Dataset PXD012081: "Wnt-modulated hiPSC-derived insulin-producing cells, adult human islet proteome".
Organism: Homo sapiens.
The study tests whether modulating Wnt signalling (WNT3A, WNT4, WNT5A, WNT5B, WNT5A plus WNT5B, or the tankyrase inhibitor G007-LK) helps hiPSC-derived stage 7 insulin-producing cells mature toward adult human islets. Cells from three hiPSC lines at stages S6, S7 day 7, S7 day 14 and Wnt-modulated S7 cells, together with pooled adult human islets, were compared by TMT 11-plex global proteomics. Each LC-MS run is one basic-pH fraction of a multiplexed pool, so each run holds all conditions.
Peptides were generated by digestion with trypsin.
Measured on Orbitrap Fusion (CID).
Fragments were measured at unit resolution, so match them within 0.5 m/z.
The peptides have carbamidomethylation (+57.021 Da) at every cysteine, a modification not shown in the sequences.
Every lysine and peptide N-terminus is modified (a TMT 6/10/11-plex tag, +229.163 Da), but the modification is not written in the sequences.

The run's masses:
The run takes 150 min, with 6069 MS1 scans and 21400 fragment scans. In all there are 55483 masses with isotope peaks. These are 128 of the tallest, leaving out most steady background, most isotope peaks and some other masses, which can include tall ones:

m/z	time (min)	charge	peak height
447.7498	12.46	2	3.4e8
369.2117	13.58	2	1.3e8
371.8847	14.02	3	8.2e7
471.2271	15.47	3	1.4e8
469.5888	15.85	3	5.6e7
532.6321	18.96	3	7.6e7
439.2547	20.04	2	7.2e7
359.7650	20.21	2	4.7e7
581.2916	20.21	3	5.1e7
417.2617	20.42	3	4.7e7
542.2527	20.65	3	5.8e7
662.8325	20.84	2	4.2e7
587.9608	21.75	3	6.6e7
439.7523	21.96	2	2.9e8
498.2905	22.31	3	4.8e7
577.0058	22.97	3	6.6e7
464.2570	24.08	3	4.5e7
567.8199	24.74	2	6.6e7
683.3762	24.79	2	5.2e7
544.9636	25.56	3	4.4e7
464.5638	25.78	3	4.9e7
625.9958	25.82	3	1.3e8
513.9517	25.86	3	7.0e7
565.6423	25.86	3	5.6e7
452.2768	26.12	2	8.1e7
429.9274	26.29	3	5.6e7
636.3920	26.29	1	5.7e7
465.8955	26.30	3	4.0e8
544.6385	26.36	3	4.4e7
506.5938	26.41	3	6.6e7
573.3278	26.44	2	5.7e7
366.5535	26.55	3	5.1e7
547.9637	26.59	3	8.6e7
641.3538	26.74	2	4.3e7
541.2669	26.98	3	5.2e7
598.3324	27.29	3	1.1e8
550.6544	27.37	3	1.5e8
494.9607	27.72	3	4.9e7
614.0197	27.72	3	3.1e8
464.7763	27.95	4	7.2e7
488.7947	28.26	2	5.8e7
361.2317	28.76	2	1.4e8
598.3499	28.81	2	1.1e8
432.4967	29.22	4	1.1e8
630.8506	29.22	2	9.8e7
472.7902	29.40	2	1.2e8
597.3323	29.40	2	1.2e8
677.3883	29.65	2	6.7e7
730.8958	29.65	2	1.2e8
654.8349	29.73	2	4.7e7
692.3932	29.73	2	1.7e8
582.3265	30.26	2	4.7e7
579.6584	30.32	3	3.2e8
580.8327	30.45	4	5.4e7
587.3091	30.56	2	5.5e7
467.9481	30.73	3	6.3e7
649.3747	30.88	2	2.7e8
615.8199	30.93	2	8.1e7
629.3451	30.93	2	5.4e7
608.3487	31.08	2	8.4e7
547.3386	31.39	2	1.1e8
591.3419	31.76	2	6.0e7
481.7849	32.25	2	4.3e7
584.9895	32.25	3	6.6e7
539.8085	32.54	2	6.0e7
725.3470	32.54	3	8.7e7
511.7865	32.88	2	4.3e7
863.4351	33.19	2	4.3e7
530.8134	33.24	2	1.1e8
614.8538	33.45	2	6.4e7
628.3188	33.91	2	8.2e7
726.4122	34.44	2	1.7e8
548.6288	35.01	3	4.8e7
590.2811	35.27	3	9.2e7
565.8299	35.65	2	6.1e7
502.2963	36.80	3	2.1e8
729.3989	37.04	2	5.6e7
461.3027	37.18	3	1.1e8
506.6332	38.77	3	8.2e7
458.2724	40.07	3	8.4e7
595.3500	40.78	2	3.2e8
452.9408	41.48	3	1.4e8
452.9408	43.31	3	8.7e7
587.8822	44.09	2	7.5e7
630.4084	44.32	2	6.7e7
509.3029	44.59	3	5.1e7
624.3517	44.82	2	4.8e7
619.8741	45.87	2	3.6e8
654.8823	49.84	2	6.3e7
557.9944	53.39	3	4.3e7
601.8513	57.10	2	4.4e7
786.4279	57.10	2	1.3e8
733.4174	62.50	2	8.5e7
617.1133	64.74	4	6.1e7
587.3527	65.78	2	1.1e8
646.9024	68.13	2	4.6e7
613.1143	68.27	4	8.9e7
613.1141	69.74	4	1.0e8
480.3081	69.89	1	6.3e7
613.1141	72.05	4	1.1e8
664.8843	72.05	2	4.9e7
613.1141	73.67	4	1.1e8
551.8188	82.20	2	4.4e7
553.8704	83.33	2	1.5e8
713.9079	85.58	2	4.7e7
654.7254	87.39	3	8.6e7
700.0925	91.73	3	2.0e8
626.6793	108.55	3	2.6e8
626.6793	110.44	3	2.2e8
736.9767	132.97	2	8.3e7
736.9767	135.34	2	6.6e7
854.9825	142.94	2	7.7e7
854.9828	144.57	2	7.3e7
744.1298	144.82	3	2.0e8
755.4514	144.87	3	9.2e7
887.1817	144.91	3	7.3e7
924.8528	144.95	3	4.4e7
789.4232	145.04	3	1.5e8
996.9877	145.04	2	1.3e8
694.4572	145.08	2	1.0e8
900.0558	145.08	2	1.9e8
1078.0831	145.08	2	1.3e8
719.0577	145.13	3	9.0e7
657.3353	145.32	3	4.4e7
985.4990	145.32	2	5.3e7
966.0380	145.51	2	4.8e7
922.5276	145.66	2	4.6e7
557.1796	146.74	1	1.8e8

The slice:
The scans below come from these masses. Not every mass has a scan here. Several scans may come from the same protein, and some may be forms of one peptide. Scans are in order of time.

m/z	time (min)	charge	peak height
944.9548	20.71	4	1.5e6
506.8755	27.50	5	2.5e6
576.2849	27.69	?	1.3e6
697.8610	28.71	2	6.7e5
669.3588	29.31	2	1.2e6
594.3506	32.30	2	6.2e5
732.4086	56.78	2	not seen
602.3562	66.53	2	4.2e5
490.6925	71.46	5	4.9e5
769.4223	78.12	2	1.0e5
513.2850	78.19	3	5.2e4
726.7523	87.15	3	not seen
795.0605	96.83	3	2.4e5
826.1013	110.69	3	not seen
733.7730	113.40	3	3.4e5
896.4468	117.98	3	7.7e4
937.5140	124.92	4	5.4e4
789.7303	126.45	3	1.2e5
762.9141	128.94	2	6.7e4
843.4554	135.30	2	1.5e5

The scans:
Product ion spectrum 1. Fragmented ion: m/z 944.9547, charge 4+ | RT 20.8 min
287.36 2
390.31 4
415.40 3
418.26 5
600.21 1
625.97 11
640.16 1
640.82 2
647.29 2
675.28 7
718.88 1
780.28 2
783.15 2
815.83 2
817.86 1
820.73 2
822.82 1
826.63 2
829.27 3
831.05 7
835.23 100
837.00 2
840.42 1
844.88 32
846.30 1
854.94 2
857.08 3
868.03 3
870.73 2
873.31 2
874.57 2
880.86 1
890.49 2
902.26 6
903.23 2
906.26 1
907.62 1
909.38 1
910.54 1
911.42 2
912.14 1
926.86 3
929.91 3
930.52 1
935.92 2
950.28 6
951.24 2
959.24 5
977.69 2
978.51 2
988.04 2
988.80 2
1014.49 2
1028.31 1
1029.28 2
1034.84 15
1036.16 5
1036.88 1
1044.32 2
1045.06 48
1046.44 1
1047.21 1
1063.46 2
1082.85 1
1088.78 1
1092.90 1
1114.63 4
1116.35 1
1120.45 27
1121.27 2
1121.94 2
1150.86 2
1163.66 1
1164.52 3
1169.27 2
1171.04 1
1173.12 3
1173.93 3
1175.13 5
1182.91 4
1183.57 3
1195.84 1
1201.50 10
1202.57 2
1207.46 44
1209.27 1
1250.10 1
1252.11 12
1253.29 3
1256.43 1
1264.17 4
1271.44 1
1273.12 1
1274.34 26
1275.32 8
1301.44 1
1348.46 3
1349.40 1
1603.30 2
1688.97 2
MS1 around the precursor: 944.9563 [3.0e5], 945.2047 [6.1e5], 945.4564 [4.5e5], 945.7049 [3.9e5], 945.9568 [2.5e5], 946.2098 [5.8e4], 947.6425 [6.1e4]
Candidates, best first:
1. GM[Oxidation]PGSP[Oxidation]GGP[Oxidation]GSDGKP[Oxidation]GPP[Oxidation]GSQGESGRP[Oxidation]GPP[Oxidation]GPSGPR: tentative
2. GMP[Oxidation]GSP[Oxidation]GGP[Oxidation]GSDGKP[Oxidation]GP[Oxidation]PGSQGESGRP[Oxidation]GPP[Oxidation]GPSGPR: doubtful
From: Collagen alpha-1(III) chain (COL3A1, P02461), if the peptide is right
Identified fragments (best match): 625.97 [y13 2+], 647.29 [a5], 675.28 [b5], 780.28 [y8], 835.23 [y24 3+], 844.88 [b14 2+], 929.91 [b16 2+], 950.28 [y10], 951.24 [y10 13C], 1034.84 [b18 2+ or y31 3+], 1045.06 [y22 2+], 1201.50 [b35 3+], 1252.11 [y24 2+], 1264.17 [b23 2+], 1274.34 [b12], 1275.32 [b12 13C]

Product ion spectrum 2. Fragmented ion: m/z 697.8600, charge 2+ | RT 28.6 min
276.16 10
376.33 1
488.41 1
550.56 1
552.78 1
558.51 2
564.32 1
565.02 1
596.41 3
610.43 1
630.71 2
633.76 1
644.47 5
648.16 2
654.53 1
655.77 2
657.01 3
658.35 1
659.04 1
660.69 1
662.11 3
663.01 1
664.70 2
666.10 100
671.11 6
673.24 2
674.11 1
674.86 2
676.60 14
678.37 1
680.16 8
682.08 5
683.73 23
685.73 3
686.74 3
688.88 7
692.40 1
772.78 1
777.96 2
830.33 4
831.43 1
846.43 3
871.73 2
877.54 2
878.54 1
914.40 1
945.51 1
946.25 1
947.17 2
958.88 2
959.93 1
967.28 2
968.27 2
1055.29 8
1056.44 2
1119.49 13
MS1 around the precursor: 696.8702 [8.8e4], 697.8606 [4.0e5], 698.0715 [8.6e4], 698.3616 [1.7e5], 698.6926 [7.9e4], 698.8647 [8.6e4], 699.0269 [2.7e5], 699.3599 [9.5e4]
Candidates, best first:
1. EAM[Oxidation]VASLGDTR: fairly confident
From: Adenylate kinase isoenzyme 5 (AK5, Q9Y6K8)
Identified fragments: 276.16 [y2], 676.60 [b4], 688.88 [precursor-H2O 2+], 1119.49 [b9]

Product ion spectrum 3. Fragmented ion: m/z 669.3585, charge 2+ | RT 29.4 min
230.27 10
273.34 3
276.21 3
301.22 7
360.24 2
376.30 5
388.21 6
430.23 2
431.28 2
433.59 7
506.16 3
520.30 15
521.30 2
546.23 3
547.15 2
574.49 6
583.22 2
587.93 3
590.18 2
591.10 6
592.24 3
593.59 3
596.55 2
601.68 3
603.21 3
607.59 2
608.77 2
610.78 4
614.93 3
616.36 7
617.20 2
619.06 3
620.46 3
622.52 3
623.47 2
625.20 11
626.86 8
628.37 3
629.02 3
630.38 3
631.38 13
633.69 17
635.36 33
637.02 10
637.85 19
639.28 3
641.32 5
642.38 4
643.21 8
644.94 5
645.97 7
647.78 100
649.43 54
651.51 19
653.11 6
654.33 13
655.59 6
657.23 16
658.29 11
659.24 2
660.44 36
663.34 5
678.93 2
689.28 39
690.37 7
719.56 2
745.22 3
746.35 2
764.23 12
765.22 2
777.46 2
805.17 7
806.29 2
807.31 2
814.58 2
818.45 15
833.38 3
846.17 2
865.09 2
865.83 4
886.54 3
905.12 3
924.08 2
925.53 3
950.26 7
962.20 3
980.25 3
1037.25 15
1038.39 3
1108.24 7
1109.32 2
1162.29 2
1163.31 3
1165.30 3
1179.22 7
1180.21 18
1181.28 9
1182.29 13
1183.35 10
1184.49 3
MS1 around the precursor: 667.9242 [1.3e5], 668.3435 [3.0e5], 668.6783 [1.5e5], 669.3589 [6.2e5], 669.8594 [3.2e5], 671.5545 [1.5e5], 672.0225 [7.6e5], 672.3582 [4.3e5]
Candidates, best first:
1. ASWDESGK: confident
From: Fanconi anemia core complex-associated protein 100 (FAAP100, Q0VG06)
Identified fragments: 301.22 [b1], 376.30 [y1], 388.21 [b2], 520.30 [y3], 521.30 [y3 13C], 546.23 [a3], 631.38 [y4-H2O], 649.43 [y4], 660.44 [precursor-H2O 2+], 689.28 [b4], 690.37 [b4 13C], 764.23 [y5], 765.22 [y5 13C], 818.45 [b5], 1037.25 [y7], 1038.39 [y7 13C]

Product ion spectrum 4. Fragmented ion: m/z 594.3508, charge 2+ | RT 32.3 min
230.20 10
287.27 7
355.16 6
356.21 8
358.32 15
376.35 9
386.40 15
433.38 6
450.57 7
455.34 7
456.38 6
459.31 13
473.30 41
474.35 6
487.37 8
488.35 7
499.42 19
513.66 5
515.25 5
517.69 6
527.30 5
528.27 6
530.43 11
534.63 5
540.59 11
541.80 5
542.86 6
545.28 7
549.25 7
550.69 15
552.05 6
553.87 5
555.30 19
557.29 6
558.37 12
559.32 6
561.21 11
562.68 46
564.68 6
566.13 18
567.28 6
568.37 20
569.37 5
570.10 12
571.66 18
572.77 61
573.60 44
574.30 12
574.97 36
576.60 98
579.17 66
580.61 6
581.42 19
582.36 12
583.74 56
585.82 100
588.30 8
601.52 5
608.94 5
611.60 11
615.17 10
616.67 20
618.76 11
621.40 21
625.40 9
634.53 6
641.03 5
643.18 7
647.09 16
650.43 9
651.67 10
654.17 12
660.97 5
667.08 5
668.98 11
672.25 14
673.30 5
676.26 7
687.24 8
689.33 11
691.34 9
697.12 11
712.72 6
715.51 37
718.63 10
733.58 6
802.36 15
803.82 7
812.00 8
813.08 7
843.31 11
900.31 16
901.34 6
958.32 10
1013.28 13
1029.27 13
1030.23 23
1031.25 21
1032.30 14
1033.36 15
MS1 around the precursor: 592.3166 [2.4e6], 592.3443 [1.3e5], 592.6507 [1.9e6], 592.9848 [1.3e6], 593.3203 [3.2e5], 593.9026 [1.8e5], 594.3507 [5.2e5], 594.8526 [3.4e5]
Candidates, best first:
1. GVISEQGLR: confident
From: Nucleolar pre-ribosomal-associated protein 1 (URB1, O60287)
Identified fragments: 287.27 [b1], 358.32 [a2], 386.40 [b2], 473.30 [y4], 474.35 [y4 13C], 499.42 [b3], 568.37 [b4-H2O], 569.37 [b4-H2O 13C], 585.82 [precursor-H2O 2+], 689.33 [y6], 715.51 [b5], 802.36 [y7], 843.31 [b6]

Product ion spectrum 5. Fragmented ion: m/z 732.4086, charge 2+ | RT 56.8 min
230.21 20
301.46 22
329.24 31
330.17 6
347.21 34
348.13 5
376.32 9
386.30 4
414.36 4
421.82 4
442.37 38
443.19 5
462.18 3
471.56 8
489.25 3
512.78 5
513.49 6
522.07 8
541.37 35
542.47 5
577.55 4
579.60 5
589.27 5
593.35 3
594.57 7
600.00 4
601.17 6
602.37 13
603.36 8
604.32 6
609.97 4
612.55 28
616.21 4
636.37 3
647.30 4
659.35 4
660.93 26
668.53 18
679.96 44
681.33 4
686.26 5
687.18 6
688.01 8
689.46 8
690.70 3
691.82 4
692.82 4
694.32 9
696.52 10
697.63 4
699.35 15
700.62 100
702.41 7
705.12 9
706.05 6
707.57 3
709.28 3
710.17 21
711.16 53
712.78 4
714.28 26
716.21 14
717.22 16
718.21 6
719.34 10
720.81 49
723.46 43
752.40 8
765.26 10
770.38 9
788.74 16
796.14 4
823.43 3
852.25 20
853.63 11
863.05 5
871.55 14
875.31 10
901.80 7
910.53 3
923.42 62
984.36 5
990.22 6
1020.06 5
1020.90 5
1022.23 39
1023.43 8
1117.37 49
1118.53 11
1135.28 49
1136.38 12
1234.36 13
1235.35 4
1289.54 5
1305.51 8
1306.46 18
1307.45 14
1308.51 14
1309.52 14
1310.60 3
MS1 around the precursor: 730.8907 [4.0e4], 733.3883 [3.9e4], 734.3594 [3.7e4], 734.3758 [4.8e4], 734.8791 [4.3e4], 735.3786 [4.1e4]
Candidates, best first:
1. VLVASATMDTAR: confident
From: Pre-mRNA-splicing factor ATP-dependent RNA helicase DHX16 (DHX16, O60231)
Identified fragments: 329.24 [b1], 347.21 [y3], 414.36 [a2], 442.37 [b2], 443.19 [b2 13C], 462.18 [y4], 513.49 [a3], 541.37 [b3], 542.47 [b3 13C], 593.35 [y5], 612.55 [b4], 681.33 [b5-H2O], 694.32 [y6], 699.35 [b5], 723.46 [precursor-H2O 2+], 752.40 [b6-H2O], 765.26 [y7], 770.38 [b6], 852.25 [y8], 853.63 [b7-H2O], 871.55 [b7], 923.42 [y9], 1022.23 [y10], 1023.43 [y10 13C], 1117.37 [b9], 1118.53 [b9 13C], 1135.28 [y11], 1136.38 [y11 13C], 1289.54 [b11]

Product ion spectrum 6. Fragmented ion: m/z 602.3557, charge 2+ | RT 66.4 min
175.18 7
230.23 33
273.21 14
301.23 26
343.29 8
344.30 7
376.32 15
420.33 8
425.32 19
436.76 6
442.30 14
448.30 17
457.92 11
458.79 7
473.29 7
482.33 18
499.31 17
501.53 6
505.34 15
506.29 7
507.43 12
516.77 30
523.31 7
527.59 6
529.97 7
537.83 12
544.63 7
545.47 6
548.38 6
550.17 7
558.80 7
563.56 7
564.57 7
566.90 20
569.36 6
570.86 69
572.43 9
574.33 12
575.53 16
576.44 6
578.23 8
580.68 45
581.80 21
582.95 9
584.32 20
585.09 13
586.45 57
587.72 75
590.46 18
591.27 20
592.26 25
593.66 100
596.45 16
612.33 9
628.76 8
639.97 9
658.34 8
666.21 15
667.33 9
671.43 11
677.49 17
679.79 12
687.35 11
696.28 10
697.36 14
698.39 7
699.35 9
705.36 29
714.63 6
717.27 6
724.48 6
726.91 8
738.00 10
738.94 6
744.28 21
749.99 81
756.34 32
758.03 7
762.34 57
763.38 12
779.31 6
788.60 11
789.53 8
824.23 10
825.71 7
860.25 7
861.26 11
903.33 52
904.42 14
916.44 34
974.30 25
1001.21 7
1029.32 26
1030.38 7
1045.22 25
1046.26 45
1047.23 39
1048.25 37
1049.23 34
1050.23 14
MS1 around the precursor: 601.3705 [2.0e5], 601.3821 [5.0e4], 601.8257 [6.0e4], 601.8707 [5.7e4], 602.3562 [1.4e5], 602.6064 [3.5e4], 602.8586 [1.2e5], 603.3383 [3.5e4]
Candidates, best first:
1. AFGSLGPGLR: confident
From: Melanoma-associated antigen D4 (MAGED4, Q96JG8)
Identified fragments: 175.18 [y1], 273.21 [a1], 301.23 [b1], 420.33 [a2], 442.30 [y4], 448.30 [b2], 499.31 [y5], 505.34 [b3], 574.33 [b4-H2O], 592.26 [b4], 593.66 [precursor-H2O 2+], 612.33 [y6], 687.35 [b5-H2O], 699.35 [y7], 705.36 [b5], 744.28 [b6-H2O], 756.34 [y8], 762.34 [b6], 763.38 [b6 13C], 903.33 [y9], 904.42 [y9 13C], 916.44 [b8]

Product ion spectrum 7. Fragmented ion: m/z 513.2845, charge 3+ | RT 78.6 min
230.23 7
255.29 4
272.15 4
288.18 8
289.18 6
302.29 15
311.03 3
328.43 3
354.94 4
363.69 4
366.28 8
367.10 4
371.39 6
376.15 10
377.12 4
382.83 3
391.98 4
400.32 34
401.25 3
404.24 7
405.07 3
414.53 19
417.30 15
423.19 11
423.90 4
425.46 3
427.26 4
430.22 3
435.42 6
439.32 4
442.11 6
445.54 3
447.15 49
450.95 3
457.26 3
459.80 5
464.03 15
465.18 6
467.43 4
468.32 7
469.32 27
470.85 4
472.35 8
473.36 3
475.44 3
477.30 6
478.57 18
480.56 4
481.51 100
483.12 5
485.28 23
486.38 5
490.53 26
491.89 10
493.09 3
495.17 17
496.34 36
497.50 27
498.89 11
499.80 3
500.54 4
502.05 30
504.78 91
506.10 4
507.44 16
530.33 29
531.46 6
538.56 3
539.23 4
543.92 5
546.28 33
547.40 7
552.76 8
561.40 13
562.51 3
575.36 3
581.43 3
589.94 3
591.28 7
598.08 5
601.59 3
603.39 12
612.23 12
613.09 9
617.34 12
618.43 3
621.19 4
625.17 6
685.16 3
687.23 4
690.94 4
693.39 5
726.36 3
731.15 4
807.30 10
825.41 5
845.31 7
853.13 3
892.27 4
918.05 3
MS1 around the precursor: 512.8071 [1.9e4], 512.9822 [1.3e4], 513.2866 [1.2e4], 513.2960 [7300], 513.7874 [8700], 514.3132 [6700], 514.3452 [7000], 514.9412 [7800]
Candidates, best first:
1. M[Oxidation]LLQNYLQNR: fairly confident
From: Inositol 1,4,5-trisphosphate-gated calcium channel ITPR3 (ITPR3, Q14573)
Identified fragments: 400.32 [y3-NH3], 401.25 [y3-NH3 13C], 414.53 [b5-H2O 2+], 417.30 [y3], 423.19 [b5 2+], 472.35 [b2-H2O], 473.36 [b2-H2O 13C], 490.53 [b2], 504.78 [b6 2+], 507.44 [precursor-H2O 3+], 530.33 [y4], 531.46 [y4 13C], 561.40 [b7 2+], 603.39 [b3], 693.39 [y5], 807.30 [y6]

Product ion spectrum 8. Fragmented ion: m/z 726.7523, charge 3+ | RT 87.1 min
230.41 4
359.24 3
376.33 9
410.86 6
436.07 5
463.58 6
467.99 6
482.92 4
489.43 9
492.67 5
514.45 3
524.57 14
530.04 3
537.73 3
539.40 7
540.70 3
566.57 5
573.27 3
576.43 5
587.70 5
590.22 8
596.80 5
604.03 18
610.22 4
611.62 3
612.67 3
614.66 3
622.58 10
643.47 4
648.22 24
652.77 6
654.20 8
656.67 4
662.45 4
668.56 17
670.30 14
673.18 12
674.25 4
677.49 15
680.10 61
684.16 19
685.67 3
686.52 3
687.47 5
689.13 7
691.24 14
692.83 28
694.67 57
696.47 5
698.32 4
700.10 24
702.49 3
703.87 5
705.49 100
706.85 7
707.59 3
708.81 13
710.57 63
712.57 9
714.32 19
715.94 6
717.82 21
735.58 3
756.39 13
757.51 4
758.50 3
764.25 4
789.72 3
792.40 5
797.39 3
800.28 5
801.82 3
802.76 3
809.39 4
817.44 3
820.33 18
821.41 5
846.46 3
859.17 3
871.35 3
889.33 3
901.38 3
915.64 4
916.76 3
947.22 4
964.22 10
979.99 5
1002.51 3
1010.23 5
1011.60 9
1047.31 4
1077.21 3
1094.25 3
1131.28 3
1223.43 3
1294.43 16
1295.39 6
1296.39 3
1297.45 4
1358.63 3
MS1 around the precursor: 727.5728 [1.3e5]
Candidates, best first:
1. KM[Oxidation]AELPVDPM[Oxidation]LSK: doubtful
From: Pre-mRNA-splicing factor ATP-dependent RNA helicase DHX16 (DHX16, O60231), if the peptide is right
Identified fragments: 376.33 [y1], 524.57 [b5 2+], 566.57 [y8 2+], 576.43 [y3], 622.58 [b7 2+], 680.10 [b8 2+], 687.47 [y10 2+], 705.49 [y4-H2O], 820.33 [y5], 821.41 [y5 13C], 1358.63 [b8]

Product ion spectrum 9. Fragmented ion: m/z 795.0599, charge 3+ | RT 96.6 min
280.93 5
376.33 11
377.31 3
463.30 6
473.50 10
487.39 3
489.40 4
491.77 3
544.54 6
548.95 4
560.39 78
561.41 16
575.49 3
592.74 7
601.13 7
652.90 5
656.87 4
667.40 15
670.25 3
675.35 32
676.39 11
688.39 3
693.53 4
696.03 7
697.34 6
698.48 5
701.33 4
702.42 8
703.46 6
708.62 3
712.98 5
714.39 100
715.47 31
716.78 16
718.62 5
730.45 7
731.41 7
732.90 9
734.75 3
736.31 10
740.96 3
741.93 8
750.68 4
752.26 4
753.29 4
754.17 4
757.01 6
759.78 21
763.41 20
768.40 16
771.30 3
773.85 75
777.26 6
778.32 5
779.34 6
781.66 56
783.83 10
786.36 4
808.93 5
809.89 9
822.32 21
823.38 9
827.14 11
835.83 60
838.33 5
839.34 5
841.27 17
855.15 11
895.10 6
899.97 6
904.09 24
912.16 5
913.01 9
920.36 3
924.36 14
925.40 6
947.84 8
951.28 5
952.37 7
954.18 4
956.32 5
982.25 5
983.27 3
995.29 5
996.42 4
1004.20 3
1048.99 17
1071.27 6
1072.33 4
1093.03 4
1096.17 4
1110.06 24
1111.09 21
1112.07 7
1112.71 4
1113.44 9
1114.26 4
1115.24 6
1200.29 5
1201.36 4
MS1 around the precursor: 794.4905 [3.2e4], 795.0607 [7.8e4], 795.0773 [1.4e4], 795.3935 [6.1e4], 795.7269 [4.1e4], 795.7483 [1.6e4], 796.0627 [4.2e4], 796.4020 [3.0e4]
Candidates, best first:
1. EANGLPIM[Oxidation]ESNCFDPSK: confident
From: NADH dehydrogenase [ubiquinone] 1 beta subcomplex subunit 11, mitochondrial (NDUFB11, Q9NX14)
Identified fragments: 376.33 [y1], 377.31 [y1 13C], 463.30 [y2], 560.39 [y3], 561.41 [y3 13C], 675.35 [y4], 676.39 [y4 13C], 714.39 [b5], 715.47 [b5 13C], 781.66 [b12 2+], 822.32 [y5], 823.38 [y5 13C], 835.83 [y12 2+], 855.15 [b13 2+], 924.36 [b7], 925.40 [b7 13C]

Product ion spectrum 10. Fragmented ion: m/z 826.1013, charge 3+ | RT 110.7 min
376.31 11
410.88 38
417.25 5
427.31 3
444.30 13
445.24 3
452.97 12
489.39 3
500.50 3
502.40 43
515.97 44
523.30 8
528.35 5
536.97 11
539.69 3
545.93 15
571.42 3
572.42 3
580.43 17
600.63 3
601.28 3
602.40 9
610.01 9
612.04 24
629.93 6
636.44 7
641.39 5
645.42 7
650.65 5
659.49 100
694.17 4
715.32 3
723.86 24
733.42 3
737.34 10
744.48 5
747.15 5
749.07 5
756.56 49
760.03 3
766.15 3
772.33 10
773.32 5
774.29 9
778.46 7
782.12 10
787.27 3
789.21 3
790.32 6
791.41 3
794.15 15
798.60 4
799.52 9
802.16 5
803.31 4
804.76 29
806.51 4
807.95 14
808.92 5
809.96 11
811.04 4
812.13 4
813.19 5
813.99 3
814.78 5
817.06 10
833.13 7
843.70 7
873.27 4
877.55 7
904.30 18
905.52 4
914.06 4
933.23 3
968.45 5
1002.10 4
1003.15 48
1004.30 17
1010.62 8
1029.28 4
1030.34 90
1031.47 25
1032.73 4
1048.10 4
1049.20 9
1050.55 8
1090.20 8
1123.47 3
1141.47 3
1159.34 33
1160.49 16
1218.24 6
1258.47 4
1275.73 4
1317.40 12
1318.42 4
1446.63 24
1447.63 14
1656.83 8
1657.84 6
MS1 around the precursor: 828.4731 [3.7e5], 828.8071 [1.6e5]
Candidates, best first:
1. QGCEEAVSQVEPLPSLM[Oxidation]K: confident
From: Germinal-center associated nuclear protein (MCM3AP, O60318)
Identified fragments: 376.31 [y1], 410.88 [y5 2+], 502.40 [b7 2+], 515.97 [y7 2+], 523.30 [y2], 580.43 [y8 2+], 610.01 [b9 2+], 629.93 [y9 2+], 636.44 [y3], 659.49 [b10 2+], 723.86 [b11 2+], 737.34 [y11 2+], 772.33 [b12 2+], 833.13 [b5], 904.30 [b6], 1003.15 [b7], 1004.30 [b7 13C], 1030.34 [y7], 1141.47 [y8-H2O], 1159.34 [y8], 1160.49 [y8 13C], 1258.47 [y9], 1317.40 [b10], 1318.42 [b10 13C], 1446.63 [b11], 1447.63 [b11 13C], 1656.83 [b13], 1657.84 [b13 13C]

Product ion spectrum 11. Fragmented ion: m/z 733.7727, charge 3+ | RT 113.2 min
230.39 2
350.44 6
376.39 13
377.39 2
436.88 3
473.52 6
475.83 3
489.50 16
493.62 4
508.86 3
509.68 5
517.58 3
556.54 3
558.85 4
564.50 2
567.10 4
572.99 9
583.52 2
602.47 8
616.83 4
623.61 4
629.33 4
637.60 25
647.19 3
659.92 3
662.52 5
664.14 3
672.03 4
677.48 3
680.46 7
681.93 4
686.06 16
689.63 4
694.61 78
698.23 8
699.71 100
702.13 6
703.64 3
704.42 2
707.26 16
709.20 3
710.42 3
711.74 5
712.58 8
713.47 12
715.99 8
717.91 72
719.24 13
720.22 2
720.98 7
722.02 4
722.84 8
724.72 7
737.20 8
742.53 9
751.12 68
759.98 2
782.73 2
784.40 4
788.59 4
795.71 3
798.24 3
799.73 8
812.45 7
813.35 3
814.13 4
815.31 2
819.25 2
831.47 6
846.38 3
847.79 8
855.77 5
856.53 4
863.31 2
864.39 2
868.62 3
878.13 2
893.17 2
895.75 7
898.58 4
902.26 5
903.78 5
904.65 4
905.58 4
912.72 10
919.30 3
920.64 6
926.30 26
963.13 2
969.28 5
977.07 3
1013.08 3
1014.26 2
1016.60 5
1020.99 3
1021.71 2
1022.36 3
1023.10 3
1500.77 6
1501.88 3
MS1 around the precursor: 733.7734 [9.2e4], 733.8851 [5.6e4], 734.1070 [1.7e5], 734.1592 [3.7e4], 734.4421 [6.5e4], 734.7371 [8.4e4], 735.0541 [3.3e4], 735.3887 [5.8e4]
Candidates, best first:
1. RAVFQANQENLPILK: confident
From: Sodium/potassium-transporting ATPase subunit alpha-1 (ATP1A1, P05023)
Identified fragments: 376.39 [y1], 377.39 [y1 13C], 489.50 [y2], 556.54 [b3], 572.99 [b8 2+], 602.47 [y3], 637.60 [b9 2+], 694.61 [b10 2+], 699.71 [y4], 703.64 [b4], 751.12 [b11 2+], 799.73 [b12 2+], 831.47 [b5], 912.72 [b14 2+], 1016.60 [b7], 1500.77 [b11], 1501.88 [b11 13C]

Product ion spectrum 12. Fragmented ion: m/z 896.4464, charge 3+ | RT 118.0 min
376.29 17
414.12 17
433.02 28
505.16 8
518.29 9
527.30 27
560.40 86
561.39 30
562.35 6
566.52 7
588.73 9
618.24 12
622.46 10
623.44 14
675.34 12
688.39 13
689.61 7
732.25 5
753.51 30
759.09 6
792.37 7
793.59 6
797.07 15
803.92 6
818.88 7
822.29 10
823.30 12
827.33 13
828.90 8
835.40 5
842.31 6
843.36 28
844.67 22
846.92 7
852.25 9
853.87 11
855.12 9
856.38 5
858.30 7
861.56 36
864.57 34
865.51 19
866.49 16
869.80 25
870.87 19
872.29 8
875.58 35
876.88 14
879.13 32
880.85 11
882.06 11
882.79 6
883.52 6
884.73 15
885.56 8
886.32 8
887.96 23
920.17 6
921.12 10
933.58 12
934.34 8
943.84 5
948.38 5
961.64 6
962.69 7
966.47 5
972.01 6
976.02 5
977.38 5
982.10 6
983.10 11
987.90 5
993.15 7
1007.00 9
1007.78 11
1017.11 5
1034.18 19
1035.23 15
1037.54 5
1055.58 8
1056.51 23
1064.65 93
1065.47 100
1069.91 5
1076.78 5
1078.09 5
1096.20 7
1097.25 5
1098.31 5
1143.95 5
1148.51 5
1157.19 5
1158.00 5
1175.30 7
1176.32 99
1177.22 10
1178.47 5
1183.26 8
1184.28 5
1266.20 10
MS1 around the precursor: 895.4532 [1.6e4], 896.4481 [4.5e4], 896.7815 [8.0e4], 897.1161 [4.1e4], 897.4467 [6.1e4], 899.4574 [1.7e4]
Relative to scan 9, the neutral mass is about 304.16 Da heavier. The peaks in common include scan 9's y1, y3, y4 and y5. Moved by the same mass, divided by the ion's charge: that scan's b12 2+ to 933.58 (b14 2+ here), b13 2+ to 1007.00 (b15 2+ here).
Candidates, best first:
1. YREAN[Deamidated]GLPIMESNCFDPSK: fairly confident
From: NADH dehydrogenase [ubiquinone] 1 beta subcomplex subunit 11, mitochondrial (NDUFB11, Q9NX14)
Identified fragments: 376.29 [y1], 433.02 [b5 2+], 560.40 [y3], 561.39 [y3 13C], 675.34 [y4], 688.39 [b10 2+], 822.29 [y5], 827.33 [y12 2+], 844.67 [b13-H2O 2+], 853.87 [b13 2+], 864.57 [b5], 865.51 [b5 13C], 933.58 [b14 2+], 1007.00 [b15 2+], 1064.65 [b16 2+]

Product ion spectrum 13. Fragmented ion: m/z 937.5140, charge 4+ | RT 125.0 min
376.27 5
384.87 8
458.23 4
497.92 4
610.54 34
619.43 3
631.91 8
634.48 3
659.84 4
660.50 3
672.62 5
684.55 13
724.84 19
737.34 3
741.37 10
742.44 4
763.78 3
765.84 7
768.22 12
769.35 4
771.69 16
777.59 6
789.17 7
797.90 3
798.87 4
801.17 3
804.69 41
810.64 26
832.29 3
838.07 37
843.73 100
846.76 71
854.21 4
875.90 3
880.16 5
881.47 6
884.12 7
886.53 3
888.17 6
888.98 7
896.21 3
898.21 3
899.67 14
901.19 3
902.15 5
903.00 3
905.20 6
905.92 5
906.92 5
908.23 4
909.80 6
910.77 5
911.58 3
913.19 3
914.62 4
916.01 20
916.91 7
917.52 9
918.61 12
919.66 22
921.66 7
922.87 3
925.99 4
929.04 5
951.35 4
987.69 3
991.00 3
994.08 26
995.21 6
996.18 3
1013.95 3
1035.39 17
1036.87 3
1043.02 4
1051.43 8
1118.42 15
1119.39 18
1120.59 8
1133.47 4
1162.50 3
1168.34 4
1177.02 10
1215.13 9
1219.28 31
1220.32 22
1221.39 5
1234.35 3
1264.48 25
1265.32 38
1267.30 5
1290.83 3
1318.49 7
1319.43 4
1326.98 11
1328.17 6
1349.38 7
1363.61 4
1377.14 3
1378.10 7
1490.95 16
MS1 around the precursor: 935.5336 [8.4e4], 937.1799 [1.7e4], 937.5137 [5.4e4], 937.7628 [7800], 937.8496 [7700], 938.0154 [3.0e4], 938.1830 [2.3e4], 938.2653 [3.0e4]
Candidates, best first:
1. KHISPAFQPPLPPTDGSTVVPAGPEPPPQSSR: confident
From: Rho GTPase-activating protein 17 (ARHGAP17, Q68EM7)
Identified fragments: 610.54 [y12 2+], 684.55 [b8 2+], 768.22 [y7], 769.35 [y7 13C], 810.64 [b19 3+], 838.07 [b11 2+], 843.73 [b20 3+], 899.67 [b22 3+], 918.61 [b23 3+], 994.08 [y9 or b25 3+], 1036.87 [y21 2+], 1051.43 [y10], 1215.13 [b19 2+], 1219.28 [y12], 1220.32 [y12 13C], 1264.48 [b20 2+], 1318.49 [y13], 1319.43 [y13 13C], 1363.61 [y27 2+], 1377.14 [b23 2+]

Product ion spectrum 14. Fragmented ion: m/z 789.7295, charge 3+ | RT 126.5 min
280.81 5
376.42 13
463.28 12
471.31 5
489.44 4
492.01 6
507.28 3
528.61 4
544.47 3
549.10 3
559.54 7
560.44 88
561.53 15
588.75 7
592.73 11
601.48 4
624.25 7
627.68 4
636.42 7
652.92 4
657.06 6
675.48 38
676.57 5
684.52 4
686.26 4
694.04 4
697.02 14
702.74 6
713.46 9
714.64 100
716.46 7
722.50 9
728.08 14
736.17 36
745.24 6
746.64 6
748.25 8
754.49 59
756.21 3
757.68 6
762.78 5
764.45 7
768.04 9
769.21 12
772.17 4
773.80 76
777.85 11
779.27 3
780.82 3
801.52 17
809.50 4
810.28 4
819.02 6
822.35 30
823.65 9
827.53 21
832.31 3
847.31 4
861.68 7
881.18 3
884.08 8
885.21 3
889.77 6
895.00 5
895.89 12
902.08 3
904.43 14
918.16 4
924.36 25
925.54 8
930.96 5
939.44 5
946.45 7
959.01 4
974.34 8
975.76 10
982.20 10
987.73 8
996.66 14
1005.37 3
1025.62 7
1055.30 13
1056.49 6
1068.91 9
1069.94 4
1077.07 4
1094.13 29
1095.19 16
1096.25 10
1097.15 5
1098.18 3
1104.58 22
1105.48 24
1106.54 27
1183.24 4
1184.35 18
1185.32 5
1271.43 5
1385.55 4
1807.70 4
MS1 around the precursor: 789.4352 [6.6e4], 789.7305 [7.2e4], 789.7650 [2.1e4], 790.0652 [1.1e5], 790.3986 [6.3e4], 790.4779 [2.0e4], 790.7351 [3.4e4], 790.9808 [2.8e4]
Compared with scan 9, this peptide measures about 15.99 Da lighter. The peaks in common include that scan's b5, b7, y1, y2, y3, y4 and y5. Moved by the same mass, divided by the ion's charge: scan 9's b12 2+ to 773.80, y12 2+ to 827.53.
Candidates, best first:
1. EANGLPIMESNCFDPSK: confident
From: NADH dehydrogenase [ubiquinone] 1 beta subcomplex subunit 11, mitochondrial (NDUFB11, Q9NX14)
Identified fragments: 280.81 [y3 2+], 376.42 [y1], 463.28 [y2], 560.44 [y3], 561.53 [y3 13C], 592.73 [b9 2+ or y8 2+], 601.48 [b4], 636.42 [b10 2+], 675.48 [y4], 676.57 [y4 13C], 713.46 [y10-H2O 2+], 714.64 [b5], 722.50 [y10 2+], 773.80 [b12 2+], 822.35 [y5], 827.53 [y12 2+], 884.08 [y13 2+], 895.89 [b14-H2O 2+ or b14-NH3 2+], 904.43 [b14 2+], 924.36 [b7], 925.54 [b7 13C], 982.20 [y6], 996.66 [b16 2+], 1184.35 [b9], 1185.32 [b9 13C], 1385.55 [b11], 1807.70 [b14]

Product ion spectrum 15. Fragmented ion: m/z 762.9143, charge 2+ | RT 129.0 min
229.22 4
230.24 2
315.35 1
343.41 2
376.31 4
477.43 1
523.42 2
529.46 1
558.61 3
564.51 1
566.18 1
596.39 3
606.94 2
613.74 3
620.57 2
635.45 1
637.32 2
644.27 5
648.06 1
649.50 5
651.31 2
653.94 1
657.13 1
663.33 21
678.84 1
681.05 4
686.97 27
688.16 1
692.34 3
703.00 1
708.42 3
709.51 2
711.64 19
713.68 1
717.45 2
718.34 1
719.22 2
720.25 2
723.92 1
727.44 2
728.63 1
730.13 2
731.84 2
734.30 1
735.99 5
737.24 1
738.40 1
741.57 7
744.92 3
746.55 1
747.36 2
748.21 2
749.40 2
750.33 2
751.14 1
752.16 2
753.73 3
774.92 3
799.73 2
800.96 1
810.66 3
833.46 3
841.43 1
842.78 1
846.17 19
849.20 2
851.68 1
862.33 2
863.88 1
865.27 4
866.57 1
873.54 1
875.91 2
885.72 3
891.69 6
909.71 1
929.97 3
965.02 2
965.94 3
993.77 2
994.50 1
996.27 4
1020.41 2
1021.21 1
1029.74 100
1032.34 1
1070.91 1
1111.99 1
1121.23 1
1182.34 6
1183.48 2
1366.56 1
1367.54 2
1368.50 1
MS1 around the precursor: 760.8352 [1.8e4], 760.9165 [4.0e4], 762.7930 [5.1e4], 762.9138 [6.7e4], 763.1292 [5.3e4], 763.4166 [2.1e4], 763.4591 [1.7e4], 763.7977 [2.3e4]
Candidates, best first:
1. IWYAVCTIGGR: fairly confident
From: Peroxisome biogenesis factor 2 (PEX2, P28328)
Identified fragments: 343.41 [b1], 663.33 [y6], 692.34 [b3], 833.46 [y8], 862.33 [b5]

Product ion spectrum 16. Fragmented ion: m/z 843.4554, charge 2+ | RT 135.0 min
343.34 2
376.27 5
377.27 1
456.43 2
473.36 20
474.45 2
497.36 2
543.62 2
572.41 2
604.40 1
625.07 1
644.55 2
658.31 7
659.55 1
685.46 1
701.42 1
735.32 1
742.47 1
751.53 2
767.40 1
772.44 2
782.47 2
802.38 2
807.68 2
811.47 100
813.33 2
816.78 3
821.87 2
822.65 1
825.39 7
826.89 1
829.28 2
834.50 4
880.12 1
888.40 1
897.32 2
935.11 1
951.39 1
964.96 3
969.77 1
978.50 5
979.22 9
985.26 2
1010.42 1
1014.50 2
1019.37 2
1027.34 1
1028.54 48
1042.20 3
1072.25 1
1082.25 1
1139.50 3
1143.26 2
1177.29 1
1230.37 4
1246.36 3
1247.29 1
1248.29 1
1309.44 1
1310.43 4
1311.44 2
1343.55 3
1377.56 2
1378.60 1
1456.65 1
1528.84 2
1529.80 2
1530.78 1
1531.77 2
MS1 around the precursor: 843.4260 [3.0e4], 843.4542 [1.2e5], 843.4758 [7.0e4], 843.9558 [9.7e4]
Candidates, best first:
1. M[Oxidation]GIGMAEFLDK: fairly confident
From: Squalene synthase (FDFT1, P37268)
Identified fragments: 376.27 [y1], 473.36 [y2-H2O], 474.45 [y2-H2O 13C], 751.53 [y4], 834.50 [precursor-H2O 2+], 1139.50 [y8], 1310.43 [b10], 1311.44 [b10 13C]

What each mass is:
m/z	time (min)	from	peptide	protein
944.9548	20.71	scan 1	GM[Oxidation]PGSP[Oxidation]GGP[Oxidation]GSDGKP[Oxidation]GPP[Oxidation]GSQGESGRP[Oxidation]GPP[Oxidation]GPSGPR (uncertain)	COL3A1, if the peptide is right
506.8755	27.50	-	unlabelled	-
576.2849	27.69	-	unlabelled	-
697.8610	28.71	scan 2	EAM[Oxidation]VASLGDTR	AK5
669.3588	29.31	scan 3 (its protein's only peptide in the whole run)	ASWDESGK	FAAP100 (rests on one peptide)
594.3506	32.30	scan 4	GVISEQGLR	URB1
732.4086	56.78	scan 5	VLVASATMDTAR	DHX16
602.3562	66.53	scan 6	AFGSLGPGLR	MAGED4
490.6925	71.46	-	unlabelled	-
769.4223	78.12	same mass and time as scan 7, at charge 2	M[Oxidation]LLQNYLQNR	ITPR3
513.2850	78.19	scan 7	M[Oxidation]LLQNYLQNR	ITPR3
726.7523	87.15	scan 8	KM[Oxidation]AELPVDPM[Oxidation]LSK (only a guess)	DHX16, if the peptide is right
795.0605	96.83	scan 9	EANGLPIM[Oxidation]ESNCFDPSK	NDUFB11
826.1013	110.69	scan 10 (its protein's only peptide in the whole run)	QGCEEAVSQVEPLPSLM[Oxidation]K	MCM3AP (rests on one peptide)
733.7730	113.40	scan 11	RAVFQANQENLPILK	ATP1A1
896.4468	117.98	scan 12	YREAN[Deamidated]GLPIMESNCFDPSK	NDUFB11
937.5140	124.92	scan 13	KHISPAFQPPLPPTDGSTVVPAGPEPPPQSSR	ARHGAP17
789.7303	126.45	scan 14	EANGLPIMESNCFDPSK	NDUFB11
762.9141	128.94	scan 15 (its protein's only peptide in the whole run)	IWYAVCTIGGR	PEX2 (rests on one peptide)
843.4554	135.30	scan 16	M[Oxidation]GIGMAEFLDK	FDFT1

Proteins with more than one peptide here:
- Scans 9, 12 and 14: 2 peptides of NADH dehydrogenase [ubiquinone] 1 beta subcomplex subunit 11, mitochondrial (NDUFB11, Q9NX14). These scans cover residues 128-146 of its 153 residues.